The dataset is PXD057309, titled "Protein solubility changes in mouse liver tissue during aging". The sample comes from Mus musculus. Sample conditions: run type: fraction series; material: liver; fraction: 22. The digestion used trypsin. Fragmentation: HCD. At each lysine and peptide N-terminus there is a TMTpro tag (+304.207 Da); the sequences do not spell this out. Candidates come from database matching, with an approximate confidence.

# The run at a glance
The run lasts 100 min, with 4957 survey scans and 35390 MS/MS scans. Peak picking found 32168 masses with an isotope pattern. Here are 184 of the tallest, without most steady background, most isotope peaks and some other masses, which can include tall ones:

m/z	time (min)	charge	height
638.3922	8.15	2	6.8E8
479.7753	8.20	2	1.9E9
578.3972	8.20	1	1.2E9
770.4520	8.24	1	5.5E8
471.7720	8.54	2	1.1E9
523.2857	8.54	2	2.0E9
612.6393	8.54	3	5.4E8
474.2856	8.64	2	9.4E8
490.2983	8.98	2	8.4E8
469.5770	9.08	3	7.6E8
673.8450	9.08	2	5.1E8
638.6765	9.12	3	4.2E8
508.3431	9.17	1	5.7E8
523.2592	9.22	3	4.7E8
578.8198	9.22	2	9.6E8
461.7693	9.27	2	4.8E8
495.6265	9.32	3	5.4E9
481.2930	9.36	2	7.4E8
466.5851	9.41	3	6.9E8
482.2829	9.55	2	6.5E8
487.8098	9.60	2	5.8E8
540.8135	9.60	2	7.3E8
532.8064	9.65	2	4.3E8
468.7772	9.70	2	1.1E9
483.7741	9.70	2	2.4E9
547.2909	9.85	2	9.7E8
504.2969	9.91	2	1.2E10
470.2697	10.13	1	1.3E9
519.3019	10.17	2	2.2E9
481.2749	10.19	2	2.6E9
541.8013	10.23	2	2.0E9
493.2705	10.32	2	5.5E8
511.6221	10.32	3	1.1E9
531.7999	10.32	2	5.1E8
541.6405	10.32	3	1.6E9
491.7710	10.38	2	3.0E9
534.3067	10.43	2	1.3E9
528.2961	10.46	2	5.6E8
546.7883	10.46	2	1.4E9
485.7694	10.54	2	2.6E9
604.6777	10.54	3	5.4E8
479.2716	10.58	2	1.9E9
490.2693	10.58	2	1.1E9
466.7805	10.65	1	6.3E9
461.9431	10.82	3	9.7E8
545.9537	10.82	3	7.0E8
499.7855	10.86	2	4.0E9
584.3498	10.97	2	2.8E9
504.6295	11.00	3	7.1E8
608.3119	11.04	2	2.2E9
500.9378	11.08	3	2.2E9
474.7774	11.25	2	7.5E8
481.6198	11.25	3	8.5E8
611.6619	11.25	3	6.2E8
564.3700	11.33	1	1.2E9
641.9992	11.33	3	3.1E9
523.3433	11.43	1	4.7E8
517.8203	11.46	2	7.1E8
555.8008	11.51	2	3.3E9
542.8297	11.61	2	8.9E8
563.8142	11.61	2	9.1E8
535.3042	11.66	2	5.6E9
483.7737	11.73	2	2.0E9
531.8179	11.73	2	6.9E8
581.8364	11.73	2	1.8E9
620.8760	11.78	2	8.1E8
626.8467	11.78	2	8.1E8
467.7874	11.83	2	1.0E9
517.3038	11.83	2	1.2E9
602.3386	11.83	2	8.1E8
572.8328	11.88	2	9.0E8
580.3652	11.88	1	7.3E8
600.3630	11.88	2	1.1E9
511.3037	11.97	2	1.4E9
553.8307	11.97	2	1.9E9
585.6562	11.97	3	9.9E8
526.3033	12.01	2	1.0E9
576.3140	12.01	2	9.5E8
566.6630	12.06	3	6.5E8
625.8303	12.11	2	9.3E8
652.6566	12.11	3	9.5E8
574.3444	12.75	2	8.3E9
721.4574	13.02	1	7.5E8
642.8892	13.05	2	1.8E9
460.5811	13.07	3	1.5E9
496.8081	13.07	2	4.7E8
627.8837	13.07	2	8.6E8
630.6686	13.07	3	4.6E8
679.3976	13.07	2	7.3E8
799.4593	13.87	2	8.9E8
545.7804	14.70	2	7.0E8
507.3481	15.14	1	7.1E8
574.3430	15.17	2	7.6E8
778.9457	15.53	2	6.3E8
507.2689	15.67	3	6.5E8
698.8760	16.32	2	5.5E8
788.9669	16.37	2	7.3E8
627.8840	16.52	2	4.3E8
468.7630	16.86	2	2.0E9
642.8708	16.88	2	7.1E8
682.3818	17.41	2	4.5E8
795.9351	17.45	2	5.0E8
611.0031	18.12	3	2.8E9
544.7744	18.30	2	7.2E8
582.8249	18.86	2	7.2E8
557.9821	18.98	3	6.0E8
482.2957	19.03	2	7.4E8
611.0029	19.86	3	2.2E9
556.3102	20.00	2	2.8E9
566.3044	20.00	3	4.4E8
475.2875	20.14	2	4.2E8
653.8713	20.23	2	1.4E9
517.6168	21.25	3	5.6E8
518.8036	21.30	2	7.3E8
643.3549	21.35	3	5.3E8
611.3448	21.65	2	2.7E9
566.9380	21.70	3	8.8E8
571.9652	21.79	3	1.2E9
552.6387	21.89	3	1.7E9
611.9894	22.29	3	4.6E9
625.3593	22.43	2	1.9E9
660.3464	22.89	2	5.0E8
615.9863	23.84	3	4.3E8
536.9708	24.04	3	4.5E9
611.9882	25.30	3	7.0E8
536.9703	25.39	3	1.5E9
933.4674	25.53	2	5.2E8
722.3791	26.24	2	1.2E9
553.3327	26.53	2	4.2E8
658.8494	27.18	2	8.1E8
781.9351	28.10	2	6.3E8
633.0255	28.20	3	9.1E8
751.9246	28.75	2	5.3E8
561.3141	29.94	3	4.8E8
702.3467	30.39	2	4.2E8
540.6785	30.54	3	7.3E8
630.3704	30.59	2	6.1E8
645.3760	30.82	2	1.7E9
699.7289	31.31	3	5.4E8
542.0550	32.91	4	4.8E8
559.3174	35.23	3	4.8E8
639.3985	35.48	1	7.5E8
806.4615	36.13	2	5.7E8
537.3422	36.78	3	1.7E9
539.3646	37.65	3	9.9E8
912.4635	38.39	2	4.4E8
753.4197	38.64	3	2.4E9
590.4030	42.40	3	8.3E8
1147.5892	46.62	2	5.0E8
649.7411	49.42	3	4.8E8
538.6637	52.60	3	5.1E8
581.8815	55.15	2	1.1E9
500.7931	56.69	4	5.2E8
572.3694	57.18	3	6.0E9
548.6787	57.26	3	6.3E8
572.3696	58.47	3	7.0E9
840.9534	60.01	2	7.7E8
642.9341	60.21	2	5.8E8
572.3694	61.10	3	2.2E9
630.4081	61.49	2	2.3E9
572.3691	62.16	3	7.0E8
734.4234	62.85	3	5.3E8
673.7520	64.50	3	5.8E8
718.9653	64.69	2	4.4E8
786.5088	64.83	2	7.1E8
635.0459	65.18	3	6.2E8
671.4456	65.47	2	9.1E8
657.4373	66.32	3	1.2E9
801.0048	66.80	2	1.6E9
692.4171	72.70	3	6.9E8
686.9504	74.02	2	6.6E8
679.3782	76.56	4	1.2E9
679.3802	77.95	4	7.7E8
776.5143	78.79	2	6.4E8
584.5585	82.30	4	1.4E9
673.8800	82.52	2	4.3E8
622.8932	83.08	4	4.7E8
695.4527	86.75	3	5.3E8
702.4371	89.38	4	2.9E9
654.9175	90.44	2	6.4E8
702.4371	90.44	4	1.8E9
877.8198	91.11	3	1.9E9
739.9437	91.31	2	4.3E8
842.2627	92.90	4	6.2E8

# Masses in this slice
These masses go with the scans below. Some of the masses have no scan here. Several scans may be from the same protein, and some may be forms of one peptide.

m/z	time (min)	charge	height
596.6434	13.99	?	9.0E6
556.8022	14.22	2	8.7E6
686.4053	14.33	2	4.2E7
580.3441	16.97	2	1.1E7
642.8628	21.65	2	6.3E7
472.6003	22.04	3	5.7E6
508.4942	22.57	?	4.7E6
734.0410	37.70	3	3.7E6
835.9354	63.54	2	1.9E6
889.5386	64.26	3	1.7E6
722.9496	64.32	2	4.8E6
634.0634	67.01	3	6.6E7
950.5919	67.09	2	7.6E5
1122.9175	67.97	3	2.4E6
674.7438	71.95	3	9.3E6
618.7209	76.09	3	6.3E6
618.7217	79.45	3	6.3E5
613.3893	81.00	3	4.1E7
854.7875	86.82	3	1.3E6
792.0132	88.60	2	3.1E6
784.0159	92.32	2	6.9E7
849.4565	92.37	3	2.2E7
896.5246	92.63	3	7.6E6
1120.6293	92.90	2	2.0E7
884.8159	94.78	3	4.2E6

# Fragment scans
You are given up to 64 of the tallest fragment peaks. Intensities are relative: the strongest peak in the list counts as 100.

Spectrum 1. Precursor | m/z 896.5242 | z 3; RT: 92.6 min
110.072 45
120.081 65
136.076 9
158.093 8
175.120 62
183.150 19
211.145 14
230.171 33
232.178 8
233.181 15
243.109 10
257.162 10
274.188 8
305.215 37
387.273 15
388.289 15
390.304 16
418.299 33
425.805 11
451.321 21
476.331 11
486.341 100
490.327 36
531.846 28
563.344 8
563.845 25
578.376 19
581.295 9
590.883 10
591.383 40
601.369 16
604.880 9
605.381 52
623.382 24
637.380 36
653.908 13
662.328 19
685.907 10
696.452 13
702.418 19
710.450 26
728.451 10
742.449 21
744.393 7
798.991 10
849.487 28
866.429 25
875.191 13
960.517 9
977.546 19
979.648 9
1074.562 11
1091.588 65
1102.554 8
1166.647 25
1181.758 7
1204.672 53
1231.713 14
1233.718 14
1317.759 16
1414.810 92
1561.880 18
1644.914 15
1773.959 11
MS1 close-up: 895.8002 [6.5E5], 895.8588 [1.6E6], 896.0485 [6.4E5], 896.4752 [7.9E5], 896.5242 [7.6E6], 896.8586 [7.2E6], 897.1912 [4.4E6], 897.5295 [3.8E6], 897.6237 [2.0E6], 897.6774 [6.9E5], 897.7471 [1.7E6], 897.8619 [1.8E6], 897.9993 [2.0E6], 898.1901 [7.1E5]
Putative peptide: LKEM(ox)FPIINQFTDVLVR [0.99]
Source protein: Cytochrome P450 3A13 (Cyp3a13, Q64464)
Assignments: y1+ (175.120), y2+ (274.188), y3+ (387.273), y4+ (486.341), y5+ (601.369), y6+ (702.418), y7+ (849.487), y8+ (977.546), y9+ (1091.588), y10+ (1204.672), y11+ (1317.759), y12+ (1414.810), y13+ (1561.880), b1+ (418.299), b2++ (425.805), b3+ (979.648), b3++ (490.327), b4++ (563.845), b5++ (637.380), b6++ (685.907), b7++ (742.449), b8++ (798.991), y1-NH3+ (158.093), y2-NH3+ (257.162), y8-NH3+ (960.517), y9-NH3+ (1074.562), y14-CH4SO+ (1644.914), y15-CH4SO+ (1773.959), a1+ (390.304), parent-CH4SO+++ (875.191), int. PI-CO (183.150), int. PI (211.145), int. NQ (243.109), F immonium (120.081), cleaved tag (305.215)

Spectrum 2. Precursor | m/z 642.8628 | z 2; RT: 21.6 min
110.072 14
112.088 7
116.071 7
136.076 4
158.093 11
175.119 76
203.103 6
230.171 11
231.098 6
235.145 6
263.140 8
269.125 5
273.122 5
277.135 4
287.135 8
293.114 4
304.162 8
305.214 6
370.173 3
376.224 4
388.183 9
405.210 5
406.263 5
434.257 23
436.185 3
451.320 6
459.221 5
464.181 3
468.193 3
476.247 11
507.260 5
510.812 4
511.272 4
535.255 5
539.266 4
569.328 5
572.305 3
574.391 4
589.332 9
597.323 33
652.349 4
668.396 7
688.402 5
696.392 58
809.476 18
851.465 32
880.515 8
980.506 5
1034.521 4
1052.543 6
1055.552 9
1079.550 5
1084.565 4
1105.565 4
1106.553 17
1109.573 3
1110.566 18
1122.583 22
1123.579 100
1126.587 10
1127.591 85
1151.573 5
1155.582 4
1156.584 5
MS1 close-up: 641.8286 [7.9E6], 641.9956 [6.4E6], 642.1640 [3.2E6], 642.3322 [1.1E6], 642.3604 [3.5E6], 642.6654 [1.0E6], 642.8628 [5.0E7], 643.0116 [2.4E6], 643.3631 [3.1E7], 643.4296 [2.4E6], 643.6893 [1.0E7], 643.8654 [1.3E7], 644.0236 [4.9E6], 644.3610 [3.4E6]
Putative peptide: EYVIATER [0.99]
Source protein: Lactotransferrin (Ltf, P08071)
Assignments: y1+ (175.119), y2+ (304.162), y3+ (405.210), y4+ (476.247), y5+ (589.332), y6+ (688.402), y7+ (851.465), b1+ (434.257), b2+ (597.323), b3+ (696.392), b4+ (809.476), b5+ (880.515), y1-NH3+ (158.093), y2-NH3+ (287.135), y3-NH3+ (388.183), y4-NH3+ (459.221), y5-NH3+ (572.305), a1+ (406.263), a2+ (569.328), a3+ (668.396), int. TE-CO (203.103), int. TE (231.098), int. YV-CO (235.145), int. YV (263.140), int. YVI (376.224), R-NH3 immonium (112.088), Y immonium (136.076), cleaved tag (305.214)

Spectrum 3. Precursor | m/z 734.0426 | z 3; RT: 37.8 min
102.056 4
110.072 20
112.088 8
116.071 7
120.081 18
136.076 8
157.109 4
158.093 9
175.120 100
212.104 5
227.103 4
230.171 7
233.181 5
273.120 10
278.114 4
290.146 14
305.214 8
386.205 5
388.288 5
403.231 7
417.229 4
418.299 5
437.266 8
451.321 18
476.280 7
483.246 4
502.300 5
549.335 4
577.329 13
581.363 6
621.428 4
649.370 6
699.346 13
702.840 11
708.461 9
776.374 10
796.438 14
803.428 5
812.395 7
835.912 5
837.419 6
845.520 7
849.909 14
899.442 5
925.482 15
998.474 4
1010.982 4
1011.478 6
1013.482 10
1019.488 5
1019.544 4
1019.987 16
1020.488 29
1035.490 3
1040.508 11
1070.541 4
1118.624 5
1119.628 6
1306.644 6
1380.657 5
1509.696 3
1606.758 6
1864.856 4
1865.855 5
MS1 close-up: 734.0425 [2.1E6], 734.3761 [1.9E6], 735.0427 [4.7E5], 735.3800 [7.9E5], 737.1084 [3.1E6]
Putative peptide: GNTPESNRDEFFVIDR [0.99]
Source protein: FAT atypical cadherin 1 (Fat1, A0A1L1SQU7)
Assignments: y1+ (175.120), y2+ (290.146), y3+ (403.231), y4+ (502.300), y5+ (649.370), y6+ (796.438), y7+ (925.482), y8+ (1040.508), y11++ (699.346), y13++ (812.395), b2+ (476.280), b3+ (577.329), b5+ (803.428), b10++ (702.840), b11++ (776.374), b12++ (849.909), b13++ (899.442), y1-H2O+ (157.109), y1-NH3+ (158.093), y2-NH3+ (273.120), y3-NH3+ (386.205), y11-NH3+ (1380.657), y12-NH3+ (1509.696), y13-NH3+ (1606.758), a3+ (549.335), int. PE (227.103), E immonium (102.056), R-NH3 immonium (112.088), F immonium (120.081), cleaved tag (305.214)

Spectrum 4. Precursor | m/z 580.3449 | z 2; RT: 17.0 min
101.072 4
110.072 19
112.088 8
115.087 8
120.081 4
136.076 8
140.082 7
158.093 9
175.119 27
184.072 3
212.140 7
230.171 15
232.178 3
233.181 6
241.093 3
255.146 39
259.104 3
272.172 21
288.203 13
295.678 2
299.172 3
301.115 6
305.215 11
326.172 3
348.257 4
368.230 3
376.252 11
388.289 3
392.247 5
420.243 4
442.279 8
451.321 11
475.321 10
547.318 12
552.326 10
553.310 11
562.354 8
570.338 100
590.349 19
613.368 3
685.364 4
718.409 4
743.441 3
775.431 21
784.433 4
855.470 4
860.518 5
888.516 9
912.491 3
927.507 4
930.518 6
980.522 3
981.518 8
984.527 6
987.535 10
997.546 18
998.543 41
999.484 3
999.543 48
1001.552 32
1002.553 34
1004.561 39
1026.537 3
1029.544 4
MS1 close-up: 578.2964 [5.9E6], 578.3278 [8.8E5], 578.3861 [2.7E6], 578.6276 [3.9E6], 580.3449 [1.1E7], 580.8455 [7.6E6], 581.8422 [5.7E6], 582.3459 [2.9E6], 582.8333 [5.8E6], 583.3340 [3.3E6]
Putative peptide: AVDQGLPR [0.99]
Source protein: FAT atypical cadherin 1 (Fat1, A0A1L1SQU7)
Assignments: y1+ (175.119), y2+ (272.172), y4+ (442.279), y5+ (570.338), y6+ (685.364), y7+ (784.433), b1+ (376.252), b2+ (475.321), b3+ (590.349), b4+ (718.409), b5+ (775.431), b6+ (888.516), y1-NH3+ (158.093), y2-NH3+ (255.146), y3-NH3+ (368.230), y5-NH3+ (553.310), a1+ (348.257), a3+ (562.354), a6+ (860.518), int. QGL (299.172), int. DQG (301.115), Q immonium (101.072), R-NH3 immonium (112.088), cleaved tag (305.215)

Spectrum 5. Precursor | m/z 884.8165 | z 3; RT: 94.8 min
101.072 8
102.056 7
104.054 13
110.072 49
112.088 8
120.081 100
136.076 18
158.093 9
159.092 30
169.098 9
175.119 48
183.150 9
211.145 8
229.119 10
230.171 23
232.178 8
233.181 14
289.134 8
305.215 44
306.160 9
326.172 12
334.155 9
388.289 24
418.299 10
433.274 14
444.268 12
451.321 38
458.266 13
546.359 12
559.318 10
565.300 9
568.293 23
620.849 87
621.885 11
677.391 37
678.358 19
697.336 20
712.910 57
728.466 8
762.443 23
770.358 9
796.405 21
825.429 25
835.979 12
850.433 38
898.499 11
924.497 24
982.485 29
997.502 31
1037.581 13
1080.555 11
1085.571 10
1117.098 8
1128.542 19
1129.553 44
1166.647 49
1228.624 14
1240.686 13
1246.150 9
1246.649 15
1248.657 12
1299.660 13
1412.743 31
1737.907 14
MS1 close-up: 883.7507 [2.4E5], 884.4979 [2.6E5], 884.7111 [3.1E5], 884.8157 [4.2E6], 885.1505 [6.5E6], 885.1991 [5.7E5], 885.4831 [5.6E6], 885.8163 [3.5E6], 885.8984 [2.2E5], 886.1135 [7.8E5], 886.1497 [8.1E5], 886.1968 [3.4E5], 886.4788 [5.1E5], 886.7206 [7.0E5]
Putative peptide: DRPIEPLDLAVFWVEYVMR [0.99]
Source protein: UDP-glucuronosyltransferase 1A6 (Ugt1a6, Q64435) (or a close relative)
Assignments: y1+ (175.119), y2+ (306.160), y4+ (568.293), y5+ (697.336), y6+ (796.405), y7+ (982.485), y8+ (1129.553), y9+ (1228.624), y10+ (1299.660), y11+ (1412.743), y14+ (1737.907), y18++ (1117.098), b5++ (458.266), b8+ (1240.686), b8++ (620.849), b9++ (677.391), b10++ (712.910), b11++ (762.443), b12++ (835.979), y1-NH3+ (158.093), y2-NH3+ (289.134), b2-NH3+ (559.318), b5-NH3+ (898.499), int. PI-CO (183.150), int. PI (211.145), int. LD (229.119), int. PLD (326.172), int. FW (334.155), E immonium (102.056), M immonium (104.054), R-NH3 immonium (112.088), F immonium (120.081), Y immonium (136.076), W immonium (159.092), cleaved tag (305.215)
Probably co-isolated: EMLGDFMFVIPALQVAHFQR/3 at m/z 885.15, with b2+ (565.300), b5+ (850.433), b6+ (997.502), b7+ (1128.542), y10+ (1166.647)

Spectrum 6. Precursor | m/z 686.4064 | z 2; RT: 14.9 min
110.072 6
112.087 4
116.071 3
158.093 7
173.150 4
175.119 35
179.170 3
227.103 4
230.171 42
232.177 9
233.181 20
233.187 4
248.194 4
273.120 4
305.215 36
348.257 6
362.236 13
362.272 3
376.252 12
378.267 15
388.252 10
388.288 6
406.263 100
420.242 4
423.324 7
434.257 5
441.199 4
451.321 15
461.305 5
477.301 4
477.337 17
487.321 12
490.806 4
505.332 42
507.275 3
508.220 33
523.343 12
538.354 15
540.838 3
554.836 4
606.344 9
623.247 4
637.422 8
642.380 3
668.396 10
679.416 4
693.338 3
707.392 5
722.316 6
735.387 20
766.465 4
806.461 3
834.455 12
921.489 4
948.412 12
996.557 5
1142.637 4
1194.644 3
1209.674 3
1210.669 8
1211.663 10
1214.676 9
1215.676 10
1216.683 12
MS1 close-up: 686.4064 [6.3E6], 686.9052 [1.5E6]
Putative peptide: ATEEVSK [0.99]
Source protein: Calcium-binding protein 39 (Cab39, Q06138)
Assignments: y1+ (451.321), y2+ (538.354), y3+ (637.422), y4+ (766.465), y6+ (996.557), b1+ (376.252), b2+ (477.301), b3+ (606.344), b4+ (735.387), b5+ (834.455), b6+ (921.489), a1+ (348.257), a4+ (707.392), a5+ (806.461), cleaved tag (305.215)

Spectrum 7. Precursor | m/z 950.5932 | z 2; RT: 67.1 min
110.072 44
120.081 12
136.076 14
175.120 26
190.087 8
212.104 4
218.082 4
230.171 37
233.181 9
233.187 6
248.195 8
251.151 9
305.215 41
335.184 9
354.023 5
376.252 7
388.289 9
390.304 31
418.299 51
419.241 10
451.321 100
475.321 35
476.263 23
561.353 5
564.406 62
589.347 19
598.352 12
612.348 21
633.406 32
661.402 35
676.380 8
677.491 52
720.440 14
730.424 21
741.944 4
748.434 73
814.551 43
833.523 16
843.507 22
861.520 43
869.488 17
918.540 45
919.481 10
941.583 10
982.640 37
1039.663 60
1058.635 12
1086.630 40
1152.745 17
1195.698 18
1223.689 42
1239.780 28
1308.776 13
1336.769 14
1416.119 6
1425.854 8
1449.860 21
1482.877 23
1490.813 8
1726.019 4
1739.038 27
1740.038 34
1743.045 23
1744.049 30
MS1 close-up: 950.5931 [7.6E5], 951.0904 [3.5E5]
Putative peptide: LGWSIGPAHLIK [0.99]
Source protein: Kynurenine--oxoglutarate transaminase 3 (Kyat3, Q71RI9)
Assignments: y1+ (451.321), y2+ (564.406), y3+ (677.491), y4+ (814.551), y6+ (982.640), y7+ (1039.663), y8+ (1152.745), y9+ (1239.780), y10+ (1425.854), y11+ (1482.877), y11++ (741.944), b1+ (418.299), b2+ (475.321), b3+ (661.402), b4+ (748.434), b5+ (861.520), b6+ (918.540), b8+ (1086.630), b9+ (1223.689), b9++ (612.348), b10+ (1336.769), b11+ (1449.860), b4-H2O+ (730.424), b5-H2O+ (843.507), a1+ (390.304), a3+ (633.406), a4+ (720.440), a5+ (833.523), a8+ (1058.635), a9+ (1195.698), a10+ (1308.776), parent-H2O++ (941.583), int. HL (251.151), int. PAHL (419.241), H immonium (110.072), cleaved tag (305.215)

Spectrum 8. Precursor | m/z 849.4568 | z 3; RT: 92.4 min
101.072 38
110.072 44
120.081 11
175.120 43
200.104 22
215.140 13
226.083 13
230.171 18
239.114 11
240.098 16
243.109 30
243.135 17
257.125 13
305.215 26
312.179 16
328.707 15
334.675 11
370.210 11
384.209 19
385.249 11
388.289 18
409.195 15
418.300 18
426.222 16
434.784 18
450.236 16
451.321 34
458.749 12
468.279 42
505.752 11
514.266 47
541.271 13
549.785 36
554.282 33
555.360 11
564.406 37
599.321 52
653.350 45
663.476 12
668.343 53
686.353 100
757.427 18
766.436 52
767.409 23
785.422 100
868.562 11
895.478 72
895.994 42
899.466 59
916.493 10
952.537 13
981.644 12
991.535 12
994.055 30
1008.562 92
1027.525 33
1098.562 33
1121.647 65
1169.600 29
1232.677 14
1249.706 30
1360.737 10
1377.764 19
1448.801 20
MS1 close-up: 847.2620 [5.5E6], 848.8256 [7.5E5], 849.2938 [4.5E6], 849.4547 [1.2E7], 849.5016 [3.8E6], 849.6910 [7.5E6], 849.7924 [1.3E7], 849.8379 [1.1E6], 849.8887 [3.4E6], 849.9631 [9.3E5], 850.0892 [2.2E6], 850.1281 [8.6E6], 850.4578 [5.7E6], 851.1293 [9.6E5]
Putative peptide: YMSVNQAAQQLLEIVQNHR [0.99]
Source protein: Diphthine methyl ester synthase (Dph5, Q9CWQ0)
Assignments: y1+ (175.120), y2+ (312.179), y3+ (426.222), y4+ (554.282), y5+ (653.350), y6+ (766.436), y7+ (895.478), y8+ (1008.562), y9+ (1121.647), y10+ (1249.706), y11+ (1377.764), y12+ (1448.801), b1+ (468.279), b2+ (599.321), b3+ (686.353), b4+ (785.422), b5+ (899.466), b6+ (1027.525), b7+ (1098.562), b8+ (1169.600), y3-NH3+ (409.195), y8-NH3+ (991.535), y10-NH3+ (1232.677), y11-NH3+ (1360.737), b3-H2O+ (668.343), b4-H2O+ (767.409), a4+ (757.427), int. QA (200.104), int. LE-CO (215.140), int. NQ (243.109), int. LE (243.135), int. QQ (257.125), int. QQL (370.210), Q immonium (101.072), H immonium (110.072), cleaved tag (305.215)

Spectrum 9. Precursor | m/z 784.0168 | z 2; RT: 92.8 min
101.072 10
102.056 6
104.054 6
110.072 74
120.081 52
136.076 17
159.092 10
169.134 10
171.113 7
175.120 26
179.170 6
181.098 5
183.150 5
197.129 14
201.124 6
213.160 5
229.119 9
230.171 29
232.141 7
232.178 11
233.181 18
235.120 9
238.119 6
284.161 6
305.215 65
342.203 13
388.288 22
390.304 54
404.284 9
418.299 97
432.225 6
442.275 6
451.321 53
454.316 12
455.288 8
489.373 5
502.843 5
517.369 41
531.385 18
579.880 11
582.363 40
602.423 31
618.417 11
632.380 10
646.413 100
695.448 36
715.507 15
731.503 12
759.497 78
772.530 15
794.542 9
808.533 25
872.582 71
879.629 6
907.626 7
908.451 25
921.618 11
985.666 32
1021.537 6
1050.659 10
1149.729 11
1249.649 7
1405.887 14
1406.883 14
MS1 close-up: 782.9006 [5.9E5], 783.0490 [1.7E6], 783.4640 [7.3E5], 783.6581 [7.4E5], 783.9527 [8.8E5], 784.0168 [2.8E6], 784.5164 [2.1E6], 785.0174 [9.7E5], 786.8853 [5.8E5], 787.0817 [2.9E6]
Putative peptide: IVEILLMK [0.99]
Source protein: RNA binding motif protein, X-linked-like-1 (Rbmxl1, Q91VM5)
Assignments: y1+ (451.321), y2+ (582.363), y3+ (695.448), y4+ (808.533), y5+ (921.618), y6+ (1050.659), y7+ (1149.729), b1+ (418.299), b2+ (517.369), b3+ (646.413), b4+ (759.497), b5+ (872.582), b6+ (985.666), a1+ (390.304), a2+ (489.373), a3+ (618.417), a4+ (731.503), int. VE-CO (201.124), int. VE (229.119), int. VEI (342.203), int. VEIL (455.288), E immonium (102.056), M immonium (104.054), cleaved tag (305.215)

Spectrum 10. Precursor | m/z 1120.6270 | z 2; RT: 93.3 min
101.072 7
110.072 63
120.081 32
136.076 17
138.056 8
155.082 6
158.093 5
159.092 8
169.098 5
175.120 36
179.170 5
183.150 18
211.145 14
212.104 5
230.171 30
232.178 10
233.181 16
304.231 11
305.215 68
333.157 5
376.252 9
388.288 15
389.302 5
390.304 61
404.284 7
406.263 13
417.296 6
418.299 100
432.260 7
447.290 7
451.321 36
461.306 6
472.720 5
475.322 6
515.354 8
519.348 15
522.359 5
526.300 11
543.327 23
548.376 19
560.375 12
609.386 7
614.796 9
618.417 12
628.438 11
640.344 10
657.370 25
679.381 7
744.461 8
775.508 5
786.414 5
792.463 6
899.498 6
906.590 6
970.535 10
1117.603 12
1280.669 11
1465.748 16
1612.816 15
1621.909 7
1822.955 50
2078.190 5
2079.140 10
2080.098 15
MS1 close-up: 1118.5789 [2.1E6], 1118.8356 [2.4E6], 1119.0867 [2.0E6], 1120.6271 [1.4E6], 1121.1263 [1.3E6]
Putative peptide: LPIFGQYFALENPGTIR [0.99]
Source protein: Mitochondrial amidoxime-reducing component 1 (Mtarc1, Q9CW42)
Assignments: y1+ (175.120), y5+ (543.327), y6+ (657.370), y7+ (786.414), y8+ (899.498), y9+ (970.535), y10+ (1117.603), y11+ (1280.669), y13+ (1465.748), y14+ (1612.816), y16+ (1822.955), b1+ (418.299), b2+ (515.354), b3+ (628.438), b4+ (775.508), y1-NH3+ (158.093), y5-NH3+ (526.300), y6-NH3+ (640.344), a1+ (390.304), int. PG (155.082), int. PI-CO (183.150), int. PI (211.145), int. NP (212.104), int. FGQ (333.157), Q immonium (101.072), F immonium (120.081), Y immonium (136.076), cleaved tag (305.215)

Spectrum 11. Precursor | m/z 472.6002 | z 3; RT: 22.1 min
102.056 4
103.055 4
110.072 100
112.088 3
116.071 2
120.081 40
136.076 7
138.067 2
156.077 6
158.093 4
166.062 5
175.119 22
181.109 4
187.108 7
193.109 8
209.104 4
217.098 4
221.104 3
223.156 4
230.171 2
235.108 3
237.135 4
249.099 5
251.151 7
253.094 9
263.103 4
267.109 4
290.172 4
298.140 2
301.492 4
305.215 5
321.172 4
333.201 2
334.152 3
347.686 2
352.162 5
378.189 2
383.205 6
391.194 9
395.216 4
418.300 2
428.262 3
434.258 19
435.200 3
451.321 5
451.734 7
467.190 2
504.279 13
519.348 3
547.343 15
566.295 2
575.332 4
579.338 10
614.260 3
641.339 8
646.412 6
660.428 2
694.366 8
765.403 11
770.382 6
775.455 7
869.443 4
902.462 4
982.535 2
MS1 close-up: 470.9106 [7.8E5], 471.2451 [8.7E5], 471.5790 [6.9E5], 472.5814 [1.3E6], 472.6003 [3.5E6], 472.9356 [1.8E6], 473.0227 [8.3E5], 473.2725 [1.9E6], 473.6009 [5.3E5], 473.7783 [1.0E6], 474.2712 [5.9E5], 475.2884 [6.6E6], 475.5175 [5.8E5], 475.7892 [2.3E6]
Putative peptide: EIVEHLSER [0.99]
Source protein: UDP-glucuronosyltransferase 1A6 (Ugt1a6, Q64435)
Assignments: y1+ (175.119), y3+ (391.194), y4+ (504.279), y5+ (641.339), y5++ (321.172), y6+ (770.382), y7+ (869.443), y8+ (982.535), b1+ (434.258), b2+ (547.343), b3+ (646.412), b4+ (775.455), y1-NH3+ (158.093), a2+ (519.348), int. HL-CO (223.156), int. EH-H2O (249.099), int. HL (251.151), int. EH (267.109), E immonium (102.056), H immonium (110.072), R-NH3 immonium (112.088), cleaved tag (305.215)

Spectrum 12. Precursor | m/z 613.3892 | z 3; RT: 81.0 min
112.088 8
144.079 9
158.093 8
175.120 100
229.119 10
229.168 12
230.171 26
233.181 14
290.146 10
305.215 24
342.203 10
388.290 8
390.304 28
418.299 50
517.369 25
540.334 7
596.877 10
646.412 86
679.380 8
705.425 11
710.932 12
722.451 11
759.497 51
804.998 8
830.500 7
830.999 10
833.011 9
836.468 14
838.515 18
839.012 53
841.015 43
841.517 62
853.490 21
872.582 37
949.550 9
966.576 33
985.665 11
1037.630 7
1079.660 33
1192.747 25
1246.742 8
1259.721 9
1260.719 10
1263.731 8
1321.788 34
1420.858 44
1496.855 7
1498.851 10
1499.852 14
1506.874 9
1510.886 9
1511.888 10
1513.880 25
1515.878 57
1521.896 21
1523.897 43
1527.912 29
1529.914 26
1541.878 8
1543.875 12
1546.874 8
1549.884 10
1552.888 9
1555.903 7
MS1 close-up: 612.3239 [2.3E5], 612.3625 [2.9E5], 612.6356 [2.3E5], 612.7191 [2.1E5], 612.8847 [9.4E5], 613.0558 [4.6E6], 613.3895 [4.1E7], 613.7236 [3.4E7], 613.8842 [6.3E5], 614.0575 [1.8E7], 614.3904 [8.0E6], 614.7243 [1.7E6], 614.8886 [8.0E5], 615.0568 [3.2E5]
Compared with scan 9, the neutral mass is about 271.13 Da heavier. The peaks in common include scan 9's b1+, b2+, b3+, b4+, b5+ and b6+. Shifted by that mass: scan 9's y1+ to 722.451 (y3+ here), y2+ to 853.490 (y4+ here), y3+ to 966.576 (y5+ here), y4+ to 1079.660 (y6+ here), y5+ to 1192.747 (y7+ here).
Putative peptide: IVEILLMKDR [0.99]
Source protein: RNA binding motif protein, X-linked-like-1 (Rbmxl1, Q91VM5)
Assignments: y1+ (175.120), y2+ (290.146), y3+ (722.451), y4+ (853.490), y5+ (966.576), y6+ (1079.660), y6++ (540.334), y7+ (1192.747), y7++ (596.877), y8+ (1321.788), y9+ (1420.858), y9++ (710.932), b1+ (418.299), b2+ (517.369), b3+ (646.412), b4+ (759.497), b5+ (872.582), b6+ (985.665), y1-NH3+ (158.093), y3-NH3+ (705.425), y4-NH3+ (836.468), y5-NH3+ (949.550), a1+ (390.304), int. VE (229.119), int. VEI (342.203), int. MKD (679.380), R-NH3 immonium (112.088), cleaved tag (305.215)

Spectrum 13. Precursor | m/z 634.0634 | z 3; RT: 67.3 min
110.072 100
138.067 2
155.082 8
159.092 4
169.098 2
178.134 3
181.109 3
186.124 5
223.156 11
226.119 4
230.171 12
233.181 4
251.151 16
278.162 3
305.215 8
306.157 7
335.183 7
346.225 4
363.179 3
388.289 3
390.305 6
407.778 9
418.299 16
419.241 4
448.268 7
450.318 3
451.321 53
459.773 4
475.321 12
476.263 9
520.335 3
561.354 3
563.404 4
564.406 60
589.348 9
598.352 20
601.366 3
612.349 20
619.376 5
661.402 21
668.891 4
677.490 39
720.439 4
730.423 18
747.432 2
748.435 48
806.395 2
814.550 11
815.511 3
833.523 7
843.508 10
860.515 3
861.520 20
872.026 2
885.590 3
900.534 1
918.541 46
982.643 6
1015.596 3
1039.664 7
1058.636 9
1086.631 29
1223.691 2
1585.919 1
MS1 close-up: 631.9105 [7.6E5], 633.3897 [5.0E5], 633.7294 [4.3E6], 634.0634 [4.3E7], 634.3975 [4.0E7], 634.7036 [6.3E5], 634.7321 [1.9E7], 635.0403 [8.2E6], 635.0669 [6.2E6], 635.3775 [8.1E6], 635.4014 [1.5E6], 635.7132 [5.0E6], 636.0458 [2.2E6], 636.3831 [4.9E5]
The same neutral mass as scan 7, at another charge and at about the same time. Recurring here: that scan's b9+, b9++, y1+, y2+, y3+, y4+, y6+ and y7+.
Putative peptide: LGWSIGPAHLIK [0.99]
Source protein: Kynurenine--oxoglutarate transaminase 3 (Kyat3, Q71RI9)
Assignments: y1+ (451.321), y2+ (564.406), y3+ (677.490), y4+ (814.550), y4++ (407.778), y5+ (885.590), y6+ (982.643), y7+ (1039.664), y7++ (520.335), b1+ (418.299), b2+ (475.321), b3+ (661.402), b4+ (748.435), b5+ (861.520), b6+ (918.541), b7+ (1015.596), b8+ (1086.631), b9+ (1223.691), b9++ (612.349), b10++ (668.891), b4-H2O+ (730.423), b5-H2O+ (843.508), b6-H2O+ (900.534), a1+ (390.305), a4+ (720.439), a5+ (833.523), a8+ (1058.636), int. GP (155.082), int. PA (169.098), int. HL-CO (223.156), int. GPA (226.119), int. HL (251.151), int. PAH (306.157), int. GPAH (363.179), int. PAHL (419.241), H immonium (110.072), W immonium (159.092), cleaved tag (305.215)

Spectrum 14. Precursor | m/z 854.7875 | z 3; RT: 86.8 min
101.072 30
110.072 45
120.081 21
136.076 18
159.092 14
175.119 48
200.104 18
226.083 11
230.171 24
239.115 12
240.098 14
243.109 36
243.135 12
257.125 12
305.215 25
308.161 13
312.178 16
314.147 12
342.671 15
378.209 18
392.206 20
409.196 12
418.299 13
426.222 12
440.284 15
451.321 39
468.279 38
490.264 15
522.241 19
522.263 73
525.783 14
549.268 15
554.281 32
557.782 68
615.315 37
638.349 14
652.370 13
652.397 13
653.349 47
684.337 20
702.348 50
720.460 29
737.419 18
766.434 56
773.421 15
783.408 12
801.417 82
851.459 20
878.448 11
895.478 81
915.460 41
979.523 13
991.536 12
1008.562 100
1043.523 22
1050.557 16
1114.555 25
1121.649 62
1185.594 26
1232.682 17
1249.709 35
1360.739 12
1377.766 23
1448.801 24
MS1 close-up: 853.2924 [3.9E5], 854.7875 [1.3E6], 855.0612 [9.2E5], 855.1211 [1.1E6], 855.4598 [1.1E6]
Against scan 8, this peptide measures about 15.99 Da heavier. Recurring here: scan 8's y5+, y6+, y7+, y8+, y9+, y10+, y11+ and y12+. Moved by the same mass: that scan's b2+ to 615.315, b3+ to 702.348, b4+ to 801.417, b5+ to 915.460, b6+ to 1043.523.
Putative peptide: YM(ox)SVNQAAQQLLEIVQNHR [0.99]
Source protein: Diphthine methyl ester synthase (Dph5, Q9CWQ0)
Assignments: y1+ (175.119), y2+ (312.178), y3+ (426.222), y4+ (554.281), y5+ (653.349), y6+ (766.434), y7+ (895.478), y8+ (1008.562), y9+ (1121.649), y10+ (1249.709), y11+ (1377.766), y12+ (1448.801), b1+ (468.279), b2+ (615.315), b3+ (702.348), b4+ (801.417), b5+ (915.460), b6+ (1043.523), b7+ (1114.555), b8+ (1185.594), y3-NH3+ (409.196), y7-NH3+ (878.448), y8-NH3+ (991.536), y10-NH3+ (1232.682), y11-NH3+ (1360.739), b3-CH4SO+ (638.349), b3-H2O+ (684.337), b4-CH4SO+ (737.419), b4-H2O+ (783.408), b5-CH4SO+ (851.459), b6-CH4SO+ (979.523), b7-CH4SO+ (1050.557), a1+ (440.284), a4+ (773.421), int. QA (200.104), int. NQ (243.109), int. LE (243.135), int. QQ (257.125), int. NQA (314.147), Q immonium (101.072), H immonium (110.072), Y immonium (136.076), cleaved tag (305.215)

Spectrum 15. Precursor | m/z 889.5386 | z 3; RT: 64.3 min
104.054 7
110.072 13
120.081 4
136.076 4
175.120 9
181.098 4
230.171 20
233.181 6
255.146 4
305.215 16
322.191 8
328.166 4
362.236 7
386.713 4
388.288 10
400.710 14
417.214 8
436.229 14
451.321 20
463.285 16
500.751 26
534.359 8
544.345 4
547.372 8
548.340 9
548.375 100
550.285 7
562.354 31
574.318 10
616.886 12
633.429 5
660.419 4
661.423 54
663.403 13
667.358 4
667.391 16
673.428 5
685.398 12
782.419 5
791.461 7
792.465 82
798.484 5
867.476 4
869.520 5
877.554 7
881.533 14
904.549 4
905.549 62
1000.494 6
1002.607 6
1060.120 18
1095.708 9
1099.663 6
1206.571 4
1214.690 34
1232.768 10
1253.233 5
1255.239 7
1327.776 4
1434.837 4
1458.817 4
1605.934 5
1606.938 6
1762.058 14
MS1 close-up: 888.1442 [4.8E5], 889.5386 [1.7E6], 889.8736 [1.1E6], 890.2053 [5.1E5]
Putative peptide: GTVVMIPTFALHKDPK [0.99]
Source protein: Cytochrome P450 3A13 (Cyp3a13, Q64464)
Assignments: y1+ (451.321), y2+ (548.375), y3+ (663.403), y4+ (1095.708), y5+ (1232.768), y5++ (616.886), y6++ (673.428), y10+ (1762.058), y10++ (881.533), b1+ (362.236), b2+ (463.285), b3+ (562.354), b4+ (661.423), b5+ (792.465), b6+ (905.549), b7+ (1002.607), b11+ (1434.837), b14++ (1060.120), b3-H2O+ (544.345), a3+ (534.359), a4+ (633.429), a6+ (877.554), int. ALH (322.191), int. PTFA (417.214), int. KD (548.340), int. PTFALH (667.358), int. HKD (685.398), int. LHKD (798.484), M immonium (104.054), H immonium (110.072), F immonium (120.081), cleaved tag (305.215)

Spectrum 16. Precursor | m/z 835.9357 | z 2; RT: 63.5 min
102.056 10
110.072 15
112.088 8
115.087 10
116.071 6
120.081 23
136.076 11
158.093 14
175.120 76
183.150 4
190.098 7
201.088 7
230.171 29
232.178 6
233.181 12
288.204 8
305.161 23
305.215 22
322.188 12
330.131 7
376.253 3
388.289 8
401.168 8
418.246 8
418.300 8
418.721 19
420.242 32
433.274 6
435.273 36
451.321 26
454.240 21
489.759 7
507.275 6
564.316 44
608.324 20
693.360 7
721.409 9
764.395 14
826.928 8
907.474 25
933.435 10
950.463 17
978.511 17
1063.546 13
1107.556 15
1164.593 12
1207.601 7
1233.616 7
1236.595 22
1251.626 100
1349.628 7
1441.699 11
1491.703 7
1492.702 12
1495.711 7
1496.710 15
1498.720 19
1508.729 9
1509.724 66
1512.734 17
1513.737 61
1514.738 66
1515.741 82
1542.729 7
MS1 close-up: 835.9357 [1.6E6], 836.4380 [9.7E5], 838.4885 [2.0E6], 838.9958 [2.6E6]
Putative peptide: DSTLDAAEEIFR [0.99]
Source protein: Kynurenine--oxoglutarate transaminase 3 (Kyat3, Q71RI9)
Assignments: y1+ (175.120), y2+ (322.188), y3+ (435.273), y4+ (564.316), y5+ (693.360), y6+ (764.395), y8+ (950.463), y9+ (1063.546), y10+ (1164.593), y11+ (1251.626), b1+ (420.242), b2+ (507.275), b3+ (608.324), b4+ (721.409), b6+ (907.474), b7+ (978.511), b8+ (1107.556), b9+ (1236.595), y1-NH3+ (158.093), y2-NH3+ (305.161), y3-NH3+ (418.246), y8-NH3+ (933.435), y11-H2O+ (1233.616), parent-H2O++ (826.928), int. AE (201.088), int. AEE (330.131), int. AAEE (401.168), E immonium (102.056), R-NH3 immonium (112.088), F immonium (120.081), cleaved tag (305.215)

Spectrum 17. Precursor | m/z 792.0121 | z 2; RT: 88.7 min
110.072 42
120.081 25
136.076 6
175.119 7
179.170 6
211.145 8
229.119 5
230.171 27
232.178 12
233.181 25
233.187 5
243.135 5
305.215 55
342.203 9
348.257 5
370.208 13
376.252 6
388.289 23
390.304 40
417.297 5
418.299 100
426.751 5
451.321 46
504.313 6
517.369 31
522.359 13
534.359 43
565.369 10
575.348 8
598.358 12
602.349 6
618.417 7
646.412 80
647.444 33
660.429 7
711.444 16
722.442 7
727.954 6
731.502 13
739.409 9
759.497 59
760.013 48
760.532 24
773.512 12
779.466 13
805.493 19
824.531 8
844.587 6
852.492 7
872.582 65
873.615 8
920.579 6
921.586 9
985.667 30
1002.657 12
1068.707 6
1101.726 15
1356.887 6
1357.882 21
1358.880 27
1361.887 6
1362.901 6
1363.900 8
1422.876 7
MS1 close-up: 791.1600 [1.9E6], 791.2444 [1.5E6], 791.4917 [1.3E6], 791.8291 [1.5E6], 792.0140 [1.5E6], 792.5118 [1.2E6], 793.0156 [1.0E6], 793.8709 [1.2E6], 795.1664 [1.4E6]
Against scan 9, the neutral mass is about 15.99 Da heavier. The peaks in common include scan 9's b1+, b2+, b3+, b4+, b5+, b6+ and y1+. Shifted by that mass: that scan's y2+ to 598.358, y3+ to 711.444, y4+ to 824.531.
Putative peptide: IVEILLM(ox)K [0.99]
Source protein: RNA binding motif protein, X-linked-like-1 (Rbmxl1, Q91VM5)
Assignments: y1+ (451.321), y2+ (598.358), y3+ (711.444), y4+ (824.531), b1+ (418.299), b2+ (517.369), b3+ (646.412), b4+ (759.497), b5+ (872.582), b6+ (985.667), y2-CH4SO+ (534.359), y3-CH4SO+ (647.444), y4-CH4SO+ (760.532), y5-CH4SO+ (873.615), y5-NH3+ (920.579), y6-CH4SO+ (1002.657), y7-CH4SO+ (1101.726), b7-CH4SO+ (1068.707), a1+ (390.304), a3+ (618.417), a4+ (731.502), a5+ (844.587), parent-CH4SO++ (760.013), int. VE (229.119), int. EI (243.135), int. VEI (342.203), cleaved tag (305.215)
Probably co-isolated: APEHIPLLFIAFPSSK/3 at m/z 792.47, with b3+ (602.349), y4+ (722.442), b4+ (739.409), b5+ (852.492)

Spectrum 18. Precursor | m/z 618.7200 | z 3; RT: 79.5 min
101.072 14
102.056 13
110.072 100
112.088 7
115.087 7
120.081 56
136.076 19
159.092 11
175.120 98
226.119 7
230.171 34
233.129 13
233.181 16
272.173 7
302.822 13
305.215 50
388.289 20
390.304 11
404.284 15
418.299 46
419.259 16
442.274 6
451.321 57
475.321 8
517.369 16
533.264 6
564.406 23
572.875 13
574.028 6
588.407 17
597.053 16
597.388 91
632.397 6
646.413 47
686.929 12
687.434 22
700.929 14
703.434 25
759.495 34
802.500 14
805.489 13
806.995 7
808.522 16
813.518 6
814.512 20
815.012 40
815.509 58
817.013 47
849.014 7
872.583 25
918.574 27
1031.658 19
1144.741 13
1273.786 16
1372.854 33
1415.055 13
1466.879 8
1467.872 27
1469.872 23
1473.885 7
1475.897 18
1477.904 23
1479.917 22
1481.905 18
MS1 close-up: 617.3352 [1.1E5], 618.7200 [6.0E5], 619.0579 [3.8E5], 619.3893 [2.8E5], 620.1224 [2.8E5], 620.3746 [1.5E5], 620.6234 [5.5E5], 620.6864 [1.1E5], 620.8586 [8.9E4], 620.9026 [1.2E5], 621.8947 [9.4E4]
Relative to scan 12, the neutral mass is about 15.99 Da heavier. Shared peaks include that scan's b1+, b2+, b3+, b4+, b5+ and y1+.
Putative peptide: IVEILLM(ox)KDR [0.98]
Source protein: RNA binding motif protein, X-linked-like-1 (Rbmxl1, Q91VM5)
Assignments: y1+ (175.120), b1+ (418.299), b2+ (517.369), b3+ (646.413), b4+ (759.495), b5+ (872.583), y4-CH4SO+ (805.489), y5-CH4SO+ (918.574), y6-CH4SO+ (1031.658), y7-CH4SO+ (1144.741), y8-CH4SO+ (1273.786), y9-CH4SO+ (1372.854), a1+ (390.304), parent-CH4SO+++ (597.388), E immonium (102.056), R-NH3 immonium (112.088), cleaved tag (305.215)

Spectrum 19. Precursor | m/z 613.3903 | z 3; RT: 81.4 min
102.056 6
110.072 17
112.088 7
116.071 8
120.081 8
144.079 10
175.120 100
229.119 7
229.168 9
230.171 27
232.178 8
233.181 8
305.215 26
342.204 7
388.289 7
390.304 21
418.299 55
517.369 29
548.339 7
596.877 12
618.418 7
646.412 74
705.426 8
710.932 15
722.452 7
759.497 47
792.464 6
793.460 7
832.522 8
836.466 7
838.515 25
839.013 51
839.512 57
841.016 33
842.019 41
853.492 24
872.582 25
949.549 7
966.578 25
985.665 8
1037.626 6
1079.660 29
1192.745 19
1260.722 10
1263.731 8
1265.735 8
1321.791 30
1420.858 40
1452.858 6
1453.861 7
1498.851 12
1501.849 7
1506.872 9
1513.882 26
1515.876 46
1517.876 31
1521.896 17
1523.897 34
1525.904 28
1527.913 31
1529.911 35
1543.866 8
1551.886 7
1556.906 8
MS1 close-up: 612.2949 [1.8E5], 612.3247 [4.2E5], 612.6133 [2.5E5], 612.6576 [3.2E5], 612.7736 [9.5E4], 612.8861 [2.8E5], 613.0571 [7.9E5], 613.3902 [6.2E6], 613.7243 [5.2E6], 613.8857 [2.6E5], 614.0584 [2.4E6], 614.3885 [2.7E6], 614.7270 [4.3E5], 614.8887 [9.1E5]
Same precursor as scan 12 and at about the same time. Recurring here: scan 12's y4+, y5+, y6+, y7+, y7++, y8+, y9+ and y9++.
Putative peptide: IVEILLMKDR [0.99]
Source protein: RNA binding motif protein, X-linked-like-1 (Rbmxl1, Q91VM5)
Assignments: y1+ (175.120), y3+ (722.452), y4+ (853.492), y5+ (966.578), y6+ (1079.660), y7+ (1192.745), y7++ (596.877), y8+ (1321.791), y9+ (1420.858), y9++ (710.932), b1+ (418.299), b2+ (517.369), b3+ (646.412), b4+ (759.497), b5+ (872.582), b6+ (985.665), b9++ (832.522), y3-NH3+ (705.426), y4-NH3+ (836.466), y5-NH3+ (949.549), a1+ (390.304), a3+ (618.418), int. VE (229.119), int. VEI (342.204), int. KD (548.339), int. LMKD (792.464), E immonium (102.056), R-NH3 immonium (112.088), cleaved tag (305.215)

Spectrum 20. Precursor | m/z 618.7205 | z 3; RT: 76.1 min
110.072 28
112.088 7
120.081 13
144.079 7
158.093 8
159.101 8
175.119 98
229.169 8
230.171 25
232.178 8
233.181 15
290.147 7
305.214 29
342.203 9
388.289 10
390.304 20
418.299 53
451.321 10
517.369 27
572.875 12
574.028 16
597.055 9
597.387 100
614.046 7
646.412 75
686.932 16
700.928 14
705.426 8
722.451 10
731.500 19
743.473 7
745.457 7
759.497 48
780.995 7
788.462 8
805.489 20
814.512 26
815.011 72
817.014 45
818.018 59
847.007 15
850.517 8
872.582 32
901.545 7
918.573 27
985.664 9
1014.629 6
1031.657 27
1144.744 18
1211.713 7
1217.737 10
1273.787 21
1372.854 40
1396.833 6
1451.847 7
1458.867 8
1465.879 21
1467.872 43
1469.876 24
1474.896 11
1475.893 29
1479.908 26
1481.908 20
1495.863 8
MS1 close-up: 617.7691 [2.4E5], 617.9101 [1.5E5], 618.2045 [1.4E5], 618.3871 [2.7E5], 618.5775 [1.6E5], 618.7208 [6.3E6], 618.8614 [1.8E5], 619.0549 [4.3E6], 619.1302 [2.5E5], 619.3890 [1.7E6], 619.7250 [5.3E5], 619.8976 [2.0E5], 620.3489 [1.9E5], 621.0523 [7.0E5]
Same precursor as scan 18, but 3 min earlier. Recurring here: that scan's b1+, b2+, b3+, b4+, b5+ and y1+.
Putative peptide: IVEILLM(ox)KDR [0.99]
Source protein: RNA binding motif protein, X-linked-like-1 (Rbmxl1, Q91VM5)
Assignments: y1+ (175.119), y2+ (290.147), y3+ (722.451), b1+ (418.299), b2+ (517.369), b3+ (646.412), b4+ (759.497), b5+ (872.582), b6+ (985.664), y1-NH3+ (158.093), y3-NH3+ (705.426), y4-CH4SO+ (805.489), y5-CH4SO+ (918.573), y6-CH4SO+ (1031.657), y7-CH4SO+ (1144.744), y8-CH4SO+ (1273.787), y9-CH4SO+ (1372.854), a1+ (390.304), a4+ (731.500), parent-CH4SO+++ (597.387), int. VEI (342.203), R-NH3 immonium (112.088), cleaved tag (305.214)

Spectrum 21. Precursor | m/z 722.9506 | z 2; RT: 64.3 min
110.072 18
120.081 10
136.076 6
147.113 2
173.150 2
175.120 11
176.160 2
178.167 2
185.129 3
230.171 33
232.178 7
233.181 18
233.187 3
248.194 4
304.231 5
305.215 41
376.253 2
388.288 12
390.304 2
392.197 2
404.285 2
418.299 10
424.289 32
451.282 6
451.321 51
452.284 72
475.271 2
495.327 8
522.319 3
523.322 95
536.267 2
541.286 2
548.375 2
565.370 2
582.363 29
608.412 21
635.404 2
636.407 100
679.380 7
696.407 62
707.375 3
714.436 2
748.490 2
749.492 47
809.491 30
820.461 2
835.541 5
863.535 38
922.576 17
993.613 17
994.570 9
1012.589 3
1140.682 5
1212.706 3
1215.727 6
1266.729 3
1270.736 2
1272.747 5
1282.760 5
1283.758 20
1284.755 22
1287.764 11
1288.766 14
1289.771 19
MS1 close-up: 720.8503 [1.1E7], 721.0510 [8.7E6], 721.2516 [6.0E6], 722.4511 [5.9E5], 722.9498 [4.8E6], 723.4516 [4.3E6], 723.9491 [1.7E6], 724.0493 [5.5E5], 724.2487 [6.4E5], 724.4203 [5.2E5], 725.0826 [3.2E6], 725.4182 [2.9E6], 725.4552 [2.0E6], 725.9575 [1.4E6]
Putative peptide: FALINMK [0.99]
Source protein: Cytochrome P450 3A13 (Cyp3a13, Q64464)
Assignments: y1+ (451.321), y2+ (582.363), y3+ (696.407), y4+ (809.491), y5+ (922.576), y6+ (993.613), b1+ (452.284), b2+ (523.322), b3+ (636.407), b4+ (749.492), b5+ (863.535), b6+ (994.570), y3-NH3+ (679.380), a1+ (424.289), a2+ (495.327), a3+ (608.412), a5+ (835.541), parent-NH3++ (714.436), int. AL (185.129), F immonium (120.081), cleaved tag (305.215)

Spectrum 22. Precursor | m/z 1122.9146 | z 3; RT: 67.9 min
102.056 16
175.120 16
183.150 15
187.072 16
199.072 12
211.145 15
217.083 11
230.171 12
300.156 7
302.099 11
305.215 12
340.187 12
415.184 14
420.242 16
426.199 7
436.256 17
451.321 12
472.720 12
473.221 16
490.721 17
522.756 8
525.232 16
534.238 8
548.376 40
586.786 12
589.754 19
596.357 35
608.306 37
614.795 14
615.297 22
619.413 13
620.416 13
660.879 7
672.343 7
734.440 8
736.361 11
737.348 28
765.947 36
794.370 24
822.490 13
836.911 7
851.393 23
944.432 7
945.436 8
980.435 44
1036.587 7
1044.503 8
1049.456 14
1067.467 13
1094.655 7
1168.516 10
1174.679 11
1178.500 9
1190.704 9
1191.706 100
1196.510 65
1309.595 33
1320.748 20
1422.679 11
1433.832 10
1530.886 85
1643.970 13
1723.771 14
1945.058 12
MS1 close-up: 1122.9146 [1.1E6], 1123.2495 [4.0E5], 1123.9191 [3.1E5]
Putative peptide: MGDEGGESELLGEDLPLEPSVTKAER [0.99]
Source protein: C-Jun-amino-terminal kinase-interacting protein 4 (Spag9, Q58A65)
Assignments: y1+ (175.120), y7+ (1094.655), y8+ (1191.706), y8++ (596.357), y9+ (1320.748), y9++ (660.879), y10+ (1433.832), y11+ (1530.886), y11++ (765.947), y12+ (1643.970), y12++ (822.490), y15+ (1945.058), b1+ (436.256), b3+ (608.306), b4+ (737.348), b5+ (794.370), b6+ (851.393), b7+ (980.435), b8+ (1067.467), b9+ (1196.510), b10+ (1309.595), b11+ (1422.679), b14+ (1723.771), y8-NH3+ (1174.679), b8-H2O+ (1049.456), b9-H2O+ (1178.500), a9+ (1168.516), int. LP-CO (183.150), int. EG (187.072), int. ES-H2O (199.072), int. LP (211.145), int. ES (217.083), int. LGE (300.156), int. GDE (302.099), int. PLE (340.187), int. LGED (415.184), int. TKAE (734.440), E immonium (102.056), cleaved tag (305.215)

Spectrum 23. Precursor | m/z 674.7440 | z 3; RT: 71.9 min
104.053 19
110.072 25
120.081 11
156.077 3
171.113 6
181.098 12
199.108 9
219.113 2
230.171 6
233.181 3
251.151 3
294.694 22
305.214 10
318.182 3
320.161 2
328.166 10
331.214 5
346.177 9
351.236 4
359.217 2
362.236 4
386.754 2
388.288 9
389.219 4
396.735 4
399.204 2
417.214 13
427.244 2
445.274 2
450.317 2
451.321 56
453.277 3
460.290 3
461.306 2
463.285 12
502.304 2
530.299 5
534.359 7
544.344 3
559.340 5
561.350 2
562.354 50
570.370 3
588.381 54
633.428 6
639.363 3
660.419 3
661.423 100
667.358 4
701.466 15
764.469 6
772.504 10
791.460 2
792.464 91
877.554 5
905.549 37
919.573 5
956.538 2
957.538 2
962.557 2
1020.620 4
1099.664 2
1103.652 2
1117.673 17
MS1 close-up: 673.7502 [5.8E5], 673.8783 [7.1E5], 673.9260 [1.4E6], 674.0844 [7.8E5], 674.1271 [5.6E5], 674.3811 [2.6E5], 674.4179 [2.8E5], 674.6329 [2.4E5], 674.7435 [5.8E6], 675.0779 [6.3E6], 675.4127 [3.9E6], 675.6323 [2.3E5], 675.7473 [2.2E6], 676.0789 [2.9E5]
Compared with scan 15, the neutral mass is about 644.38 Da lighter. The peaks in common include scan 15's b1+, b2+, b3+, b4+, b5+, b6+ and y1+. Shifted by that mass, divided by the ion's charge: that scan's y5+ to 588.381 (y2+ here), y5++ to 294.694 (y2++ here), y6++ to 351.236 (y3++ here), y10+ to 1117.673 (y7+ here), y10++ to 559.340 (y7++ here).
Putative peptide: GTVVMIPTFALHK [0.99]
Source protein: Cytochrome P450 3A13 (Cyp3a13, Q64464)
Assignments: y1+ (451.321), y2+ (588.381), y2++ (294.694), y3+ (701.466), y3++ (351.236), y4+ (772.504), y4++ (386.754), y5+ (919.573), y5++ (460.290), y6+ (1020.620), y7+ (1117.673), y7++ (559.340), b1+ (362.236), b2+ (463.285), b3+ (562.354), b4+ (661.423), b5+ (792.464), b6+ (905.549), b8+ (1103.652), y2-H2O+ (570.370), y6-NH3++ (502.304), y7-H2O+ (1099.664), b2-H2O+ (445.274), b3-H2O+ (544.344), a3+ (534.359), a4+ (633.428), a5+ (764.469), a6+ (877.554), int. PT-CO (171.113), int. PT-H2O (181.098), int. PT (199.108), int. FA (219.113), int. LH (251.151), int. TFA (320.161), int. PTF-H2O (328.166), int. PTF (346.177), int. PTFA (417.214), int. PTFAL (530.299), int. PTFALH (667.358), M immonium (104.053), H immonium (110.072), F immonium (120.081), cleaved tag (305.214)

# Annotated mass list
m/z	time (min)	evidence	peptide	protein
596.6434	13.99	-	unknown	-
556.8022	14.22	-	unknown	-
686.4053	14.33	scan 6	ATEEVSK	Cab39
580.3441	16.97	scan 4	AVDQGLPR	Fat1
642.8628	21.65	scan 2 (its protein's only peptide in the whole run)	EYVIATER	Ltf (rests on one peptide)
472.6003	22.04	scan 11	EIVEHLSER	Ugt1a6
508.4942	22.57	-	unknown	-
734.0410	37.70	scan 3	GNTPESNRDEFFVIDR	Fat1
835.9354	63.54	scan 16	DSTLDAAEEIFR	Kyat3
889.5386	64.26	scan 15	GTVVMIPTFALHKDPK	Cyp3a13
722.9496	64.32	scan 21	FALINMK	Cyp3a13
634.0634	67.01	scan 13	LGWSIGPAHLIK	Kyat3
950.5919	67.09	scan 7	LGWSIGPAHLIK	Kyat3
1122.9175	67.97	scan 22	MGDEGGESELLGEDLPLEPSVTKAER	Spag9
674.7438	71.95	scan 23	GTVVMIPTFALHK	Cyp3a13
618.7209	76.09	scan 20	IVEILLM(ox)KDR	Rbmxl1
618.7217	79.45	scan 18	IVEILLM(ox)KDR	Rbmxl1
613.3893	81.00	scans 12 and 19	IVEILLMKDR	Rbmxl1
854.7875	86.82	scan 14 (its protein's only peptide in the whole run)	YM(ox)SVNQAAQQLLEIVQNHR	Dph5 (rests on one peptide)
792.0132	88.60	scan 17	IVEILLM(ox)K	Rbmxl1
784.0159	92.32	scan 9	IVEILLMK	Rbmxl1
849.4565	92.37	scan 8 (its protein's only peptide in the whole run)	YMSVNQAAQQLLEIVQNHR	Dph5 (rests on one peptide)
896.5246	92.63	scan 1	LKEM(ox)FPIINQFTDVLVR	Cyp3a13
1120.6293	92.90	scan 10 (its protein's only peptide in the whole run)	LPIFGQYFALENPGTIR	Mtarc1 (rests on one peptide)
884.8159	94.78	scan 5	DRPIEPLDLAVFWVEYVMR	Ugt1a6 (or a close relative)

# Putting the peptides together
- Scans 1, 15, 21 and 23: 4 peptides of Cytochrome P450 3A13 (Cyp3a13, Q64464). These scans cover residues 142-158, 391-406 and 447-453 of its 503 residues.
- Scans 3 and 4: 2 peptides of FAT atypical cadherin 1 (Fat1, A0A1L1SQU7). These scans cover residues 2765-2780 and 3226-3233 of its 4645 residues.
- Scans 5 and 11: 2 peptides of UDP-glucuronosyltransferase 1A6 (Ugt1a6, Q64435). These scans cover residues 44-52 and 447-465 of its 531 residues. 1 of the peptides could also come from a close relative.
- Scans 7, 13 and 16: 2 peptides of Kynurenine--oxoglutarate transaminase 3 (Kyat3, Q71RI9). These scans cover residues 290-301 and 437-448 of its 455 residues.
- Scans 9, 12, 17, 18, 19 and 20: 2 peptides of RNA binding motif protein, X-linked-like-1 (Rbmxl1, Q91VM5). These scans cover residues 34-43 of its 388 residues.